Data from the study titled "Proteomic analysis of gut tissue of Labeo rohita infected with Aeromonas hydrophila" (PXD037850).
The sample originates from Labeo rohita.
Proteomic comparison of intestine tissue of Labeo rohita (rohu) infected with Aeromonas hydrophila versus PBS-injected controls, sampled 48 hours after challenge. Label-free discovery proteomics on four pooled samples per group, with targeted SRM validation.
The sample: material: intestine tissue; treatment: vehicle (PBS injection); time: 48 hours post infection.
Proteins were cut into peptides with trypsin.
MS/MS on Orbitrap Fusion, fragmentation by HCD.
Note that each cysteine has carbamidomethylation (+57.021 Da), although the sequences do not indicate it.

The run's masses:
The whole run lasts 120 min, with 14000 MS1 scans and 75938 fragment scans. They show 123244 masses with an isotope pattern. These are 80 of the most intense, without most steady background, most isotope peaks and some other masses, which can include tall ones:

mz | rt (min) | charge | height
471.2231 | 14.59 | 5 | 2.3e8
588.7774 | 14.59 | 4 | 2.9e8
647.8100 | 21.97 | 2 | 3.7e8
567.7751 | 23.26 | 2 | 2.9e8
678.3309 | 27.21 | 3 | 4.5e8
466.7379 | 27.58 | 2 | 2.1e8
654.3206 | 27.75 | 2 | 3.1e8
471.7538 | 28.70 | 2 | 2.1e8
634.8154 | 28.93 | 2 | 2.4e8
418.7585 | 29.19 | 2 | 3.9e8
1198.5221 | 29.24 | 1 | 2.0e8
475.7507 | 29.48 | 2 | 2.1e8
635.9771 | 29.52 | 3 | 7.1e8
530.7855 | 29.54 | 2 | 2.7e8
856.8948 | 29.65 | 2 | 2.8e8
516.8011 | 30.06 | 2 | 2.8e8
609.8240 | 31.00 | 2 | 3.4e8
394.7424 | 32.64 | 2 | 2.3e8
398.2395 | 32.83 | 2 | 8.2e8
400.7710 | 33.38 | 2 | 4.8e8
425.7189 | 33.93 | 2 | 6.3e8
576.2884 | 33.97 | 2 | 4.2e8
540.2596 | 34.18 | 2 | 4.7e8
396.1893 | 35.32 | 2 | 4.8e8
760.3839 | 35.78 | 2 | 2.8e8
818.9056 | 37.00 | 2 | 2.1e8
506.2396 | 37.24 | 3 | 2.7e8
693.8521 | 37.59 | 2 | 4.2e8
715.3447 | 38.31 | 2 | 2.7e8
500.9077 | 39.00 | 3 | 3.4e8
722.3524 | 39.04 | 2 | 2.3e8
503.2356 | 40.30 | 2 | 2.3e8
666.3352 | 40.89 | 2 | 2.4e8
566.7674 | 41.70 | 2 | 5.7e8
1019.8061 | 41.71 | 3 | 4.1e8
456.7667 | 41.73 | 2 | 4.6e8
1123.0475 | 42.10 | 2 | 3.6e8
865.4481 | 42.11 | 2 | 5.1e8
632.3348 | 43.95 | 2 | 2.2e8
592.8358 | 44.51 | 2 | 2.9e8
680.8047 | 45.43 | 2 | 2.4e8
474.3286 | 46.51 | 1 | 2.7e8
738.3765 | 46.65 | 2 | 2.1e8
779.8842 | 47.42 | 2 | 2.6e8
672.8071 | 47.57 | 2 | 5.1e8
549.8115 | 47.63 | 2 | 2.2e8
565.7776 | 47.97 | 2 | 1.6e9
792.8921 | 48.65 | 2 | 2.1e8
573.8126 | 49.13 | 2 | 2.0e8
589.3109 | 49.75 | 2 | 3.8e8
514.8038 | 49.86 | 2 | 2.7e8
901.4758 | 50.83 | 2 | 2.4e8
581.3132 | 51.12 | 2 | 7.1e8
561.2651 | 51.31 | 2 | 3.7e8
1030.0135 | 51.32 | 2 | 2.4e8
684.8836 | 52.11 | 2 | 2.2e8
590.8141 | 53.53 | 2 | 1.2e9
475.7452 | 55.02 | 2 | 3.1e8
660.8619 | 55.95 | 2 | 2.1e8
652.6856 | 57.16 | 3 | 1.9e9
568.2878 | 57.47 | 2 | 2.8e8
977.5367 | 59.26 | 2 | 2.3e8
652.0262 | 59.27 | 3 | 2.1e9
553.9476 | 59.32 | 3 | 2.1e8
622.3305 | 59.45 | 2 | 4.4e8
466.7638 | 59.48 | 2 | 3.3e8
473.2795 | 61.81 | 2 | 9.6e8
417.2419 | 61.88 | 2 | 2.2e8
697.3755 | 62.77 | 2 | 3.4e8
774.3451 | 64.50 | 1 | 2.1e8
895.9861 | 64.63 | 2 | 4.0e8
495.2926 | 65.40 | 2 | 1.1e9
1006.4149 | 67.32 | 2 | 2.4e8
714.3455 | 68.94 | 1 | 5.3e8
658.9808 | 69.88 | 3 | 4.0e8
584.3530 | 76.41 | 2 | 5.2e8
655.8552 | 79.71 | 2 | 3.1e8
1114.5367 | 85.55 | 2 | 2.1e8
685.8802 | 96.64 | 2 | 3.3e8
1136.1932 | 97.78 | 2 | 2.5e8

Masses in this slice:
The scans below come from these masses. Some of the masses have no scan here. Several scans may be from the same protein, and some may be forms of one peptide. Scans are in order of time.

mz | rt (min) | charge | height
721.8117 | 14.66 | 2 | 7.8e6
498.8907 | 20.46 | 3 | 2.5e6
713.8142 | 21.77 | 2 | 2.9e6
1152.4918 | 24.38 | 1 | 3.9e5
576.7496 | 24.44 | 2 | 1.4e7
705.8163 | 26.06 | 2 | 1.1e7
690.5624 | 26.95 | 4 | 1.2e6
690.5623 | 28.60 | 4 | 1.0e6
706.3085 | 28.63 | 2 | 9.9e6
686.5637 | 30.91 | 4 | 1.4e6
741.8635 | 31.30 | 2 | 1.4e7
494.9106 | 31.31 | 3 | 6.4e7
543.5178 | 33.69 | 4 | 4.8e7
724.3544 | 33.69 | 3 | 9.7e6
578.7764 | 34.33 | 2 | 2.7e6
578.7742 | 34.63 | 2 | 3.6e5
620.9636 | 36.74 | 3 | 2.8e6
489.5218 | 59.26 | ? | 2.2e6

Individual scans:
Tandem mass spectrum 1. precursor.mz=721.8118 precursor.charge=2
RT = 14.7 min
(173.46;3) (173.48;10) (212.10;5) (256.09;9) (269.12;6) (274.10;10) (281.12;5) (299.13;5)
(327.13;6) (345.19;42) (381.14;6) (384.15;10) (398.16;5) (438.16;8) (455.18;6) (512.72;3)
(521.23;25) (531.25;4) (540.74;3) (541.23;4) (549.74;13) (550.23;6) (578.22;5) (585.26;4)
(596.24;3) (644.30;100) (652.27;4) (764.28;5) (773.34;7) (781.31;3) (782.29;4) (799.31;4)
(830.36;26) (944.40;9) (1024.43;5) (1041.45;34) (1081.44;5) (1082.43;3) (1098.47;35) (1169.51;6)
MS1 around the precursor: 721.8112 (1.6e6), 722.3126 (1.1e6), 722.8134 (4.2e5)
Explained peaks: 644.30: y6, 345.19: y3, 1098.47: y11, 1041.45: y10, 830.36: y8, 521.23: y10++, 549.74: y11++, 274.10: b3, 384.15: b5-H2O, 256.09: b3-H2O, 944.40: y9, 773.34: y7, 327.13: b4-H2O, 269.12: internal GPN, 1169.51: y12, 1024.43: y10-NH3, 1081.44: y11-NH3, 212.10: internal PN, 398.16: internal PNGE, 799.31: b9, 652.27: b8-H2O, 541.23: y11-NH3++, 531.25: y5, 782.29: b9-NH3, 585.26: y12++, 781.31: b9-H2O, 512.72: y10-NH3++, 540.74: y11-H2O++
Leading candidate: EGSAGPNGEP[Oxidation]GEP[Oxidation]GR
Certainty: 0.75
From: Tryptophan 2,3-dioxygenase (TDO2, A0A498NRY6), if the peptide is right

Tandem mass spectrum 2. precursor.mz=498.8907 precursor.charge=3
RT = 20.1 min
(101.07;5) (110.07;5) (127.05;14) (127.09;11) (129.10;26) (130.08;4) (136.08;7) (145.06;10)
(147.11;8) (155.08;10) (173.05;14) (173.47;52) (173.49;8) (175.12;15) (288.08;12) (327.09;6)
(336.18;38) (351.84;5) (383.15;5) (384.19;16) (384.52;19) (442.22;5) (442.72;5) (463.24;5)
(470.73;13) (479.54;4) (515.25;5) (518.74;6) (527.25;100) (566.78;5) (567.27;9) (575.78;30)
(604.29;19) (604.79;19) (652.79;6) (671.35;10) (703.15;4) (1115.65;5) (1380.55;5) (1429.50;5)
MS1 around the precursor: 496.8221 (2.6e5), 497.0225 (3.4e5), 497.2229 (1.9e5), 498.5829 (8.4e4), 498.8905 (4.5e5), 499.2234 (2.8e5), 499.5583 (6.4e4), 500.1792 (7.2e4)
Explained peaks: 527.25: y10++, 336.18: y6++, 575.78: y11++, 604.79: y12++ isotope, 604.29: y12++, 175.12: y1, 173.05: b2, 470.73: y9++, 288.08: b3, 127.09: internal GP-CO, 155.08: internal GP, 145.06: a2, 671.35: y6, 567.27: y11-NH3++, 327.09: b4-H2O, 652.79: y13-H2O++, 518.74: y10-NH3++, 442.72: y8++ isotope, 383.15: internal DGPP[Oxidation], 442.22: y8++, 566.78: y11-H2O++
Leading candidate: GDDGPP[Oxidation]GPDGPRGER
Certainty: 0.90
From: Tryptophan 2,3-dioxygenase (TDO2, A0A498NRY6)

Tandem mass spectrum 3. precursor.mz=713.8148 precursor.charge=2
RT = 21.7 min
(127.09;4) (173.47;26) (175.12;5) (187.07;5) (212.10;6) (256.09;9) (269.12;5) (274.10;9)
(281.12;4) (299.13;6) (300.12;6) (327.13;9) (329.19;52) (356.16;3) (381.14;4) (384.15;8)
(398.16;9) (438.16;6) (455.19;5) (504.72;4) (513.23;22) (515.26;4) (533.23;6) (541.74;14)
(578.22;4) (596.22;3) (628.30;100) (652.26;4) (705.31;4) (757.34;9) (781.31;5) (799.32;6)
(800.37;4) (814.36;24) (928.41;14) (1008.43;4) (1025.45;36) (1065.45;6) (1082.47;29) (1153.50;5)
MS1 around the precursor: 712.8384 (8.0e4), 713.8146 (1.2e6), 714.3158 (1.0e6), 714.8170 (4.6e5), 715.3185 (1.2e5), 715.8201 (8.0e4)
Explained peaks: 628.30: y6, 329.19: y3, 1025.45: y10, 1082.47: y11, 814.36: y8, 513.23: y10++, 928.41: y9, 541.74: y11++, 757.34: y7, 256.09: b3-H2O, 327.13: b4-H2O, 398.16: internal PNGE, 274.10: b3, 384.15: b5-H2O, 1065.45: y11-NH3, 300.12: internal GEP[Oxidation], 533.23: y11-NH3++, 212.10: internal PN, 799.32: b9, 269.12: internal GPN, 175.12: y1, 781.31: b9-H2O, 1153.50: y12, 187.07: b2, 652.26: b8-H2O, 504.72: y10-NH3++, 1008.43: y10-NH3, 515.26: y5, 596.22: b7-NH3
Leading candidate: EGSAGPNGEP[Oxidation]GEPGR
Certainty: 0.90
From: Tryptophan 2,3-dioxygenase (TDO2, A0A498NRY6)

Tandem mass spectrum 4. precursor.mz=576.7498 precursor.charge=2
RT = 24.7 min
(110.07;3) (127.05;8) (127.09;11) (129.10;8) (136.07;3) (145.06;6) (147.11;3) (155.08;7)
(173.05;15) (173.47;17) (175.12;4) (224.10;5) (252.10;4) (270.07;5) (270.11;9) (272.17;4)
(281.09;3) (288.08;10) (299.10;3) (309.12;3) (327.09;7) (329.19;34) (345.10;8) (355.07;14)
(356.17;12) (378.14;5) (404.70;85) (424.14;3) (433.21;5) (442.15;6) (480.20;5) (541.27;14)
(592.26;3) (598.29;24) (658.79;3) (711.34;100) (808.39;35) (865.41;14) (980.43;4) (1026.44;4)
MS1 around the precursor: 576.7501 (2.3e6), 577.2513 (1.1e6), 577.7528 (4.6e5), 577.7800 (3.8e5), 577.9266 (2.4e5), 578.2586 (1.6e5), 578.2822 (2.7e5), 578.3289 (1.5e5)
Relative to scan 2, the neutral mass is about 342.17 Da lighter. Shared peaks include scan 2's b2, b3 and y1. Moved by the same mass, divided by the ion's charge: that scan's y6 to 329.19 (y3 here), y10++ to 356.17 (y7++ here), y11++ to 404.70 (y8++ here), y12++ to 433.21 (y9++ here).
Explained peaks: 711.34: y7, 404.70: y8++, 808.39: y8, 329.19: y3, 598.29: y6, 173.05: b2, 541.27: y5, 865.41: y9, 356.17: y7++, 127.09: internal GP-CO, 288.08: b3, 270.11: internal DGP, 345.10: b4, 155.08: internal GP, 327.09: b4-H2O, 442.15: b5, 145.06: a2, 270.07: b3-H2O, 480.20: internal PP[Oxidation]GPD, 433.21: y9++, 175.12: y1, 980.43: y10, 272.17: y2, 424.14: b5-H2O
Leading candidate: GDDGPP[Oxidation]GPDGPR
Certainty: 0.90
From: Tryptophan 2,3-dioxygenase (TDO2, A0A498NRY6)

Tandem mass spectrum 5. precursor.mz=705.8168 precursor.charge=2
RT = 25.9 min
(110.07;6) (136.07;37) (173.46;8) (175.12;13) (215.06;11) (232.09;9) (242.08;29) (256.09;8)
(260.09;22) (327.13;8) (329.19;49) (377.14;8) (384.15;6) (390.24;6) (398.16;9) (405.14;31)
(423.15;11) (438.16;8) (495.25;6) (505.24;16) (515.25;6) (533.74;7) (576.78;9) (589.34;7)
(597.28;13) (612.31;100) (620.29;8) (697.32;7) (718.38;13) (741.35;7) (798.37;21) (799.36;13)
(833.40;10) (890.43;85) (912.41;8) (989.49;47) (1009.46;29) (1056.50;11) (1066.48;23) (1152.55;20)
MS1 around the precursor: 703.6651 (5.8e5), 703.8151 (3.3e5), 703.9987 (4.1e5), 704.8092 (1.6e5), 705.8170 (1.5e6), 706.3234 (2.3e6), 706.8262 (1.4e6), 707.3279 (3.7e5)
Against scan 3, this peptide measures about 16.00 Da lighter. Recurring here: that scan's y1, y3 and y5. Moved by the same mass: scan 3's y6 to 612.31, y7 to 741.35, y8 to 798.37, y9 to 912.41, y10 to 1009.46.
Explained peaks: 612.31: y6, 329.19: y3, 1009.46: y10, 1066.48: y11, 798.37: y8, 505.24: y10++, 175.12: y1, 398.16: internal PNGE, 327.13: b4-H2O, 912.41: y9, 256.09: b3-H2O, 533.74: y11++, 741.35: y7, 515.25: y5, 384.15: b5-H2O
Leading candidate: EGSAGPNGEPGEPGR
Certainty: 0.99
From: Tryptophan 2,3-dioxygenase (TDO2, A0A498NRY6)

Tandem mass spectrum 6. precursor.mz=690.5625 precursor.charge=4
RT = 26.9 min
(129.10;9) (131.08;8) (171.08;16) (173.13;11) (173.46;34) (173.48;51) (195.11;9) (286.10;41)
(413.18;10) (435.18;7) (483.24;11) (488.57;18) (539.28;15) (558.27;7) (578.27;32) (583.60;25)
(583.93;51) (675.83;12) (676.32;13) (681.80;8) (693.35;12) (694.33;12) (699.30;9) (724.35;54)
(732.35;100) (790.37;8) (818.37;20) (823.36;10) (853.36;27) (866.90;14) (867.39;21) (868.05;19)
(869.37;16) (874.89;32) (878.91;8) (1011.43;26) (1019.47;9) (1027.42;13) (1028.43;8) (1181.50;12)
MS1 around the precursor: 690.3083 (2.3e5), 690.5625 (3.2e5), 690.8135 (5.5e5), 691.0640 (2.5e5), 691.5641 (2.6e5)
Explained peaks: 732.35: y14++, 583.93: y17+++ isotope, 286.10: internal P[Oxidation]GD, 874.89: y17++, 1011.43: b11, 583.60: y17+++, 818.37: y16++, 488.57: y14+++, 539.28: y10++, 693.35: y7, 675.83: y13++, 1181.50: b13, 413.18: b9++, 131.08: a2
Leading candidate: GTPGPKGDDGEP[Oxidation]GDP[Oxidation]GTDNNRP[Oxidation]GPPGPR
Certainty: 0.15
Next best: GTP[Oxidation]GPKGDDGEPGDP[Oxidation]GTDNNRP[Oxidation]GPPGPR, probability 0.10; GTPGPKGDDGEP[Oxidation]GDP[Oxidation]GTDNNRPGPP[Oxidation]GPR, probability 0.05
The site of the modification is ambiguous.
From: Tryptophan 2,3-dioxygenase (TDO2, A0A498NRY6), if the peptide is right

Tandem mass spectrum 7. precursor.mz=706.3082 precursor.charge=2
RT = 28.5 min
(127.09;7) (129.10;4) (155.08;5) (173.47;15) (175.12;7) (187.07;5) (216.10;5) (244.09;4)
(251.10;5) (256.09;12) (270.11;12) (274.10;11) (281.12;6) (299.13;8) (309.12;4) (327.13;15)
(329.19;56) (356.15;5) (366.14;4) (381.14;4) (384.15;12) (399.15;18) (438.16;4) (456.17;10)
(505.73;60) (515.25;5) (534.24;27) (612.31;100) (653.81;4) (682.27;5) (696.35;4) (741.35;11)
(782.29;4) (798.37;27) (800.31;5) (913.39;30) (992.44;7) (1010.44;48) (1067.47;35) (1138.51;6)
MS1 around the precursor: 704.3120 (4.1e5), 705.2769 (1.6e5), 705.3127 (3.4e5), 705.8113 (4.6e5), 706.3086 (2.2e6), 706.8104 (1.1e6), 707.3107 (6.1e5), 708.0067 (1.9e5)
Relative to scan 5, the neutral mass is about 0.98 Da heavier. Recurring here: that scan's y1, y3, y5, y6, y7 and y8. Moved by the same mass, divided by the ion's charge: scan 5's y9 to 913.39, y10 to 1010.44, y10++ to 505.73, y11 to 1067.47, y11++ to 534.24.
Explained peaks: 612.31: y6, 505.73: y10++, 329.19: y3, 1010.44: y10, 1067.47: y11, 913.39: y9, 798.37: y8, 534.24: y11++, 399.15: internal PN[Deamidated]GE, 327.13: b4-H2O, 270.11: internal GPN[Deamidated], 256.09: b3-H2O, 384.15: b5-H2O, 741.35: y7, 274.10: b3, 127.09: internal GP-CO, 175.12: y1, 992.44: y10-H2O, 1138.51: y12, 187.07: b2, 216.10: internal GSA, 515.25: y5, 155.08: internal GP, 782.29: b9-H2O
Leading candidate: EGSAGPN[Deamidated]GEPGEPGR
Certainty: 0.99
From: Tryptophan 2,3-dioxygenase (TDO2, A0A498NRY6)

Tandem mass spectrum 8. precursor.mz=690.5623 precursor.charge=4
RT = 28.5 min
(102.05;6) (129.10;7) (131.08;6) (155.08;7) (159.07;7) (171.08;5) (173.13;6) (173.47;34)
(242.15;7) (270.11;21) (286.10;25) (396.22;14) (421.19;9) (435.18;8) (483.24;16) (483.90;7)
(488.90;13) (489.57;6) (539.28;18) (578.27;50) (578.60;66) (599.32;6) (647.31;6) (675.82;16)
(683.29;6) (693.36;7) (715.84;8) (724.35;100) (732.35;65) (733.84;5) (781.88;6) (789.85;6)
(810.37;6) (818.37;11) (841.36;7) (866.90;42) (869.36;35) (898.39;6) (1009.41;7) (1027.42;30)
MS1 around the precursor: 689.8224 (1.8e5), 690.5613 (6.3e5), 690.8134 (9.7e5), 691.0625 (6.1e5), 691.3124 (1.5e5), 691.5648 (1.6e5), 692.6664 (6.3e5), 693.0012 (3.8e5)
Explained peaks: 578.60: y17+++ isotope, 732.35: y14++, 578.27: y17+++, 866.90: y17++, 1027.42: b11, 286.10: internal GDP[Oxidation], 270.11: internal PGD, 539.28: y10++, 675.82: y13++, 396.22: internal P[Oxidation]GPK, 818.37: y16++, 421.19: b9++, 155.08: internal GP, 1009.41: b11-H2O, 841.36: b9, 693.36: y7, 159.07: b2, 647.31: y12++, 102.05: immonium E, 898.39: b10, 131.08: a2, 789.85: y15++, 171.08: internal P[Oxidation]G
Leading candidate: GTP[Oxidation]GPKGDDGEPGDP[Oxidation]GTDNNRP[Oxidation]GPPGPR
Certainty: 0.10
Next best: GTP[Oxidation]GPKGDDGEPGDP[Oxidation]GTDNNRPGPP[Oxidation]GPR, probability 0.10; GTP[Oxidation]GPKGDDGEP[Oxidation]GDPGTDNNRP[Oxidation]GPPGPR, probability 0.05; GTP[Oxidation]GPKGDDGEP[Oxidation]GDPGTDNNRPGPP[Oxidation]GPR, probability 0.05
The site of the modification is ambiguous.
From: Tryptophan 2,3-dioxygenase (TDO2, A0A498NRY6), if the peptide is right

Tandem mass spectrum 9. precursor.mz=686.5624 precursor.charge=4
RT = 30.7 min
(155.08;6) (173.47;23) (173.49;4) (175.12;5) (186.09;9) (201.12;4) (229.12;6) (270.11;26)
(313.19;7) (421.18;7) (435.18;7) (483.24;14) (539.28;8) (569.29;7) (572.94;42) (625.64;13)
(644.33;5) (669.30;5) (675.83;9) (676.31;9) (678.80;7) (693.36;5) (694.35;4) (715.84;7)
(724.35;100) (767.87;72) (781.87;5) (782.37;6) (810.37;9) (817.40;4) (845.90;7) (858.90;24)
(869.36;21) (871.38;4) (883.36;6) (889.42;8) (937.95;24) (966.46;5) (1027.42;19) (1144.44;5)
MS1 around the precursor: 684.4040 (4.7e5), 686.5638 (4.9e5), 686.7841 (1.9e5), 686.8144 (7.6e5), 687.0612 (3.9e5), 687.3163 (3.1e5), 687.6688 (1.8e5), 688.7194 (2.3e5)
Explained peaks: 724.35: y14++, 572.94: y17+++, 270.11: internal PGD, 858.90: y17++, 1027.42: b11, 483.24: y14+++, 810.37: y16++, 675.83: y13++, 539.28: y10++, 421.18: b9++, 715.84: y14-NH3++, 782.37: y15++ isotope, 155.08: internal GP, 693.36: y7, 781.87: y15++, 175.12: y1
Leading candidate: GTP[Oxidation]GPKGDDGEPGDPGTDNNRP[Oxidation]GPPGPR
Certainty: 0.15
Next best: GTP[Oxidation]GPKGDDGEPGDPGTDNNRPGPP[Oxidation]GPR, probability 0.15
The site of the modification is ambiguous.
From: Tryptophan 2,3-dioxygenase (TDO2, A0A498NRY6), if the peptide is right

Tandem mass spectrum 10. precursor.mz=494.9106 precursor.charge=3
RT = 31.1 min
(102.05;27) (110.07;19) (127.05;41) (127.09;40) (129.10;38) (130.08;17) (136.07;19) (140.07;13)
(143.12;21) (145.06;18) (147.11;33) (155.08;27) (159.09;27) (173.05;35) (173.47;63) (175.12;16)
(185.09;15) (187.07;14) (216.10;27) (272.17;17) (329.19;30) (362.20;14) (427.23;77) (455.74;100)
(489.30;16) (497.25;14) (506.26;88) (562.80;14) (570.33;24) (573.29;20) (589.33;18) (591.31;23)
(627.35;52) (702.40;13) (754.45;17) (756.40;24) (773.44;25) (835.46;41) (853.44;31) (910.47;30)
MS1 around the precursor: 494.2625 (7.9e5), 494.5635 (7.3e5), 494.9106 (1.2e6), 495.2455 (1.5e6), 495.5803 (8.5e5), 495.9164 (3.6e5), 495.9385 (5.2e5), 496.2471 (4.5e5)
Explained peaks: 455.74: y9++, 506.26: y10++, 427.23: y8++, 627.35: y6, 127.09: internal GP-CO, 173.05: b2, 853.44: y8, 910.47: y9, 329.19: y3, 102.05: immonium E, 155.08: internal GP, 756.40: y7, 570.33: y5, 591.31: y12++, 145.06: a2, 272.17: y2, 175.12: y1, 187.07: internal EG, 562.80: y11++, 497.25: y10-H2O++
Leading candidate: GDEGLTGPEGP[Oxidation]KGPR
Certainty: 0.75
From: Tryptophan 2,3-dioxygenase (TDO2, A0A498NRY6), if the peptide is right

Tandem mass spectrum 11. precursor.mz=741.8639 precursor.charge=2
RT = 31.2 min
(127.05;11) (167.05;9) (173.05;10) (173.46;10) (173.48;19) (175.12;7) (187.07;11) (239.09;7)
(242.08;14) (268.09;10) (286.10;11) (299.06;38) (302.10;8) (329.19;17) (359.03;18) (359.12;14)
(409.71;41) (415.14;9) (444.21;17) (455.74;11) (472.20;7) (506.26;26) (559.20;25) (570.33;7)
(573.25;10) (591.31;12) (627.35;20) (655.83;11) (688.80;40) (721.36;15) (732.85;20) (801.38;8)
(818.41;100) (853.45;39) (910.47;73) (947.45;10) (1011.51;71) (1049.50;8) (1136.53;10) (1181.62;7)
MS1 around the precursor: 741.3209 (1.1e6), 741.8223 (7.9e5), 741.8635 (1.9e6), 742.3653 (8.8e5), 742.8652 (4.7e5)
Explained peaks: 910.47: y9, 1011.51: y10, 853.45: y8, 506.26: y10++, 732.85: prec-H2O++, 627.35: y6, 329.19: y3, 444.21: a5, 359.12: b4, 591.31: y12++, 455.74: y9++, 187.07: internal EG, 655.83: y13++, 173.05: b2, 573.25: b6, 302.10: b3, 1181.62: y12, 570.33: y5, 175.12: y1, 472.20: b5
Leading candidate: GDEGLTGPEGP[Oxidation]KGPR
Certainty: 0.70
From: Tryptophan 2,3-dioxygenase (TDO2, A0A498NRY6), if the peptide is right

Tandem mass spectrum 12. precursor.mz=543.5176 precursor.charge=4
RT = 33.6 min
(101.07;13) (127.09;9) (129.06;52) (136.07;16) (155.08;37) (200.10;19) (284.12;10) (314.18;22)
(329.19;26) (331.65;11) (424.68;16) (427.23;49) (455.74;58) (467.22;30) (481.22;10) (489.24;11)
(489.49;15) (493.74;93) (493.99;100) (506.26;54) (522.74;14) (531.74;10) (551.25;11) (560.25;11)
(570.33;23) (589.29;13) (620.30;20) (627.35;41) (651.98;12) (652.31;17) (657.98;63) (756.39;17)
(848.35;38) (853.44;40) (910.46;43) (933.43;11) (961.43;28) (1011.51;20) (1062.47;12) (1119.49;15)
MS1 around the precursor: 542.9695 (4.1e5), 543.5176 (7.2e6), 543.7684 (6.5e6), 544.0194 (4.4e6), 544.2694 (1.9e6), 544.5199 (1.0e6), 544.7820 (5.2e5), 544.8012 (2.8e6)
Explained peaks: 493.99: y19++++ isotope, 493.74: y19++++, 657.98: y19+++, 455.74: y9++, 506.26: y10++, 129.06: b2, 427.23: y8++, 910.46: y9, 627.35: y6, 853.44: y8, 155.08: internal GP, 329.19: y3, 570.33: y5, 314.18: y6++, 1011.51: y10, 620.30: y18+++, 200.10: b3, 756.39: y7, 136.07: immonium Y, 101.07: a2, 284.12: internal GPE, 127.09: internal GP-CO
Leading candidate: AGAP[Oxidation]GYRGDEGLTGPEGP[Oxidation]KGPR
Certainty: 0.30
From: Tryptophan 2,3-dioxygenase (TDO2, A0A498NRY6), if the peptide is right

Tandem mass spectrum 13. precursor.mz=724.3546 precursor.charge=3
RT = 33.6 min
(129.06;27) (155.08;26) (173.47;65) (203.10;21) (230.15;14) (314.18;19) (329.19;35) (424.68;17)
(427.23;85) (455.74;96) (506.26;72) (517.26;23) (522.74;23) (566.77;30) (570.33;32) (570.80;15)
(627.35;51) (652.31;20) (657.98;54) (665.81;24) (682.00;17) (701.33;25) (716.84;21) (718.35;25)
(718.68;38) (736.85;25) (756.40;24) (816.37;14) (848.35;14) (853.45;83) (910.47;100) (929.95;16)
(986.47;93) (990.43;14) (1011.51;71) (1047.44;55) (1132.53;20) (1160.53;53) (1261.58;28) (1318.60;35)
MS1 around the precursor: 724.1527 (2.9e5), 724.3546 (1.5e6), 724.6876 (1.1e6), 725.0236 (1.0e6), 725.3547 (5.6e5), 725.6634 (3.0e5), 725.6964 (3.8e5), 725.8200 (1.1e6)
Explained peaks: 910.47: y9, 455.74: y9++, 986.47: y19++, 427.23: y8++, 853.45: y8, 506.26: y10++, 1011.51: y10, 1047.44: b11, 657.98: y19+++, 1160.53: b12, 627.35: y6, 718.68: prec-NH3+++, 329.19: y3, 1318.60: b14, 570.33: y5, 1261.58: b13, 129.06: b2, 155.08: internal GP, 718.35: prec-H2O+++, 756.40: y7, 1132.53: a12, 314.18: y6++, 929.95: y18++, 990.43: b10
Leading candidate: AGAP[Oxidation]GYRGDEGLTGPEGP[Oxidation]KGPR
Certainty: 0.70
Next best: AGAP[Oxidation]GYRGDEGLTGPEGPKGP[Oxidation]R, probability 0.05
The site of the modification is ambiguous.
From: Tryptophan 2,3-dioxygenase (TDO2, A0A498NRY6), if the peptide is right

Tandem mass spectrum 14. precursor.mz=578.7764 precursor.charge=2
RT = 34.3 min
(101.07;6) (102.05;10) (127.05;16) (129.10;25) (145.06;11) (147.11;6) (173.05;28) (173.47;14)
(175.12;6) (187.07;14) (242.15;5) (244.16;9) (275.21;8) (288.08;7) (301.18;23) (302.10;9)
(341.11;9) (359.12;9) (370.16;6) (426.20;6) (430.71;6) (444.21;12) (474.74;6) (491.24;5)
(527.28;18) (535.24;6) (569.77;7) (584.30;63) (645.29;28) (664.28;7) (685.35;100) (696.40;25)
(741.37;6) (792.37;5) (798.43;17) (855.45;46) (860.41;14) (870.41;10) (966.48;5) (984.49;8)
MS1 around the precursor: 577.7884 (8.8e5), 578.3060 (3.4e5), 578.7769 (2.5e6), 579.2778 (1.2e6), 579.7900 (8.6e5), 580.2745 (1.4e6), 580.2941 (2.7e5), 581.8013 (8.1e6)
Explained peaks: 685.35: y7, 584.30: y6, 855.45: y9, 173.05: b2, 129.10: y1-H2O, 301.18: y3, 527.28: y5, 798.43: y8, 187.07: internal EG, 145.06: a2, 102.05: immonium E, 341.11: b4-H2O, 359.12: b4, 244.16: y2, 302.10: b3, 984.49: y10, 569.77: prec-H2O++, 147.11: y1, 966.48: y10-H2O
Leading candidate: GDEGLTGPEGPK
Certainty: 0.99
From: Tryptophan 2,3-dioxygenase (TDO2, A0A498NRY6)

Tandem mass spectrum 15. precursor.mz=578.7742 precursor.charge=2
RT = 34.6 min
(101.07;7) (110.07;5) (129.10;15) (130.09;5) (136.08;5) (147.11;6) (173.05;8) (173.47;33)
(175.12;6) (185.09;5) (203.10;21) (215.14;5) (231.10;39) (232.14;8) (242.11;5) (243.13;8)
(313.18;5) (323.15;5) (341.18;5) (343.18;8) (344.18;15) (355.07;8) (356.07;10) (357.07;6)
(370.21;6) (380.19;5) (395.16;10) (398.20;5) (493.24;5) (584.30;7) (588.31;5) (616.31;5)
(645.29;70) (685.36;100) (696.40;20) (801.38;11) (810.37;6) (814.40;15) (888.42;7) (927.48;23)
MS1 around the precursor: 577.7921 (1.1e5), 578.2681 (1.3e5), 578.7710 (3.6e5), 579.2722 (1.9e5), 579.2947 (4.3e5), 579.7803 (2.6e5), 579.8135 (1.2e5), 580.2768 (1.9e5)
Same precursor as scan 14 and at about the same time. Recurring here: scan 14's b2, y1, y6 and y7.
Explained peaks: 685.36: y7, 129.10: y1-H2O, 343.18: y7++, 173.05: b2, 584.30: y6, 147.11: y1, 130.09: y1-NH3
Leading candidate: GDEGLTGPEGPK
Certainty: 0.90
From: Tryptophan 2,3-dioxygenase (TDO2, A0A498NRY6)
Apparently also in the isolation window: TELEPGQEVR [z=2] - 175.12: y1, 231.10: b2, 344.18: b3, 588.31: y5, 814.40: y7, 927.48: y8

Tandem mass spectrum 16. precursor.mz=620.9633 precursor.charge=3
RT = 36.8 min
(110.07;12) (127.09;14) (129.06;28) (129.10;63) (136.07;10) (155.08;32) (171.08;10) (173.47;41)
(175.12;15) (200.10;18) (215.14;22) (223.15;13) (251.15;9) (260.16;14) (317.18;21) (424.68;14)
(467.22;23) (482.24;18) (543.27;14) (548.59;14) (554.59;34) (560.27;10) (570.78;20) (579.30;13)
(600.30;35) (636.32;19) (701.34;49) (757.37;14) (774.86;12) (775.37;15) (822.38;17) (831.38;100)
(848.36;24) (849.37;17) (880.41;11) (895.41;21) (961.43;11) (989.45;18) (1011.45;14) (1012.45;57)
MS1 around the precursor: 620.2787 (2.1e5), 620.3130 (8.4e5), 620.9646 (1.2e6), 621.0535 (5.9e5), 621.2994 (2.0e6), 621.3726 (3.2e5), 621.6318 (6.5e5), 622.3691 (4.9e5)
Explained peaks: 831.38: y16++, 129.10: y1-H2O, 701.34: y7, 600.30: y6, 554.59: y16+++, 129.06: b2, 895.41: y18++, 317.18: y3, 200.10: b3, 849.37: b18-NH3++, 822.38: y16-H2O++, 775.37: y15++ isotope, 543.27: y5, 260.16: y2, 774.86: y15++, 136.07: immonium Y
Leading candidate: AGAP[Oxidation]GYRGDEGLTGPEGP[Oxidation]K
Certainty: 0.75
From: Tryptophan 2,3-dioxygenase (TDO2, A0A498NRY6), if the peptide is right

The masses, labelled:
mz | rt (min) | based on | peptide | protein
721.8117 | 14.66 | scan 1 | EGSAGPNGEP[Oxidation]GEP[Oxidation]GR (uncertain) | TDO2, if the peptide is right
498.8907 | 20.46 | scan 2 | GDDGPP[Oxidation]GPDGPRGER | TDO2
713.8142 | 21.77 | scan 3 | EGSAGPNGEP[Oxidation]GEPGR | TDO2
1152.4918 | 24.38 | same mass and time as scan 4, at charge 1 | GDDGPP[Oxidation]GPDGPR | TDO2
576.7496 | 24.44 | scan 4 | GDDGPP[Oxidation]GPDGPR | TDO2
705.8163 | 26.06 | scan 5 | EGSAGPNGEPGEPGR | TDO2
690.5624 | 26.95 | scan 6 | GTPGPKGDDGEP[Oxidation]GDP[Oxidation]GTDNNRP[Oxidation]GPPGPR (only a guess) | TDO2, if the peptide is right
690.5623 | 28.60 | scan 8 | GTP[Oxidation]GPKGDDGEPGDP[Oxidation]GTDNNRP[Oxidation]GPPGPR (only a guess) | TDO2, if the peptide is right
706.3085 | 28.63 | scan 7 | EGSAGPN[Deamidated]GEPGEPGR | TDO2
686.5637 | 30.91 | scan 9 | GTP[Oxidation]GPKGDDGEPGDPGTDNNRP[Oxidation]GPPGPR (only a guess) | TDO2, if the peptide is right
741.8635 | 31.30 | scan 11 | GDEGLTGPEGP[Oxidation]KGPR (uncertain) | TDO2, if the peptide is right
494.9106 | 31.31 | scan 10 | GDEGLTGPEGP[Oxidation]KGPR (uncertain) | TDO2, if the peptide is right
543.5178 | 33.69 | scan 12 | AGAP[Oxidation]GYRGDEGLTGPEGP[Oxidation]KGPR (only a guess) | TDO2, if the peptide is right
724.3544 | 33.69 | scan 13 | AGAP[Oxidation]GYRGDEGLTGPEGP[Oxidation]KGPR (uncertain) | TDO2, if the peptide is right
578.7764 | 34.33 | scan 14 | GDEGLTGPEGPK | TDO2
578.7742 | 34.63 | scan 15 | GDEGLTGPEGPK | TDO2
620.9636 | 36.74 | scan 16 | AGAP[Oxidation]GYRGDEGLTGPEGP[Oxidation]K (uncertain) | TDO2, if the peptide is right
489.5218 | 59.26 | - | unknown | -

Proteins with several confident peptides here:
- Scans 2, 3, 4, 5, 7, 14 and 15: 4 peptides of Tryptophan 2,3-dioxygenase (TDO2, A0A498NRY6). These scans cover residues 677-691, 724-738 and 746-757 of its 1278 residues. Scans 1, 6, 8, 9, 10, 11, 12, 13 and 16 may belong here too.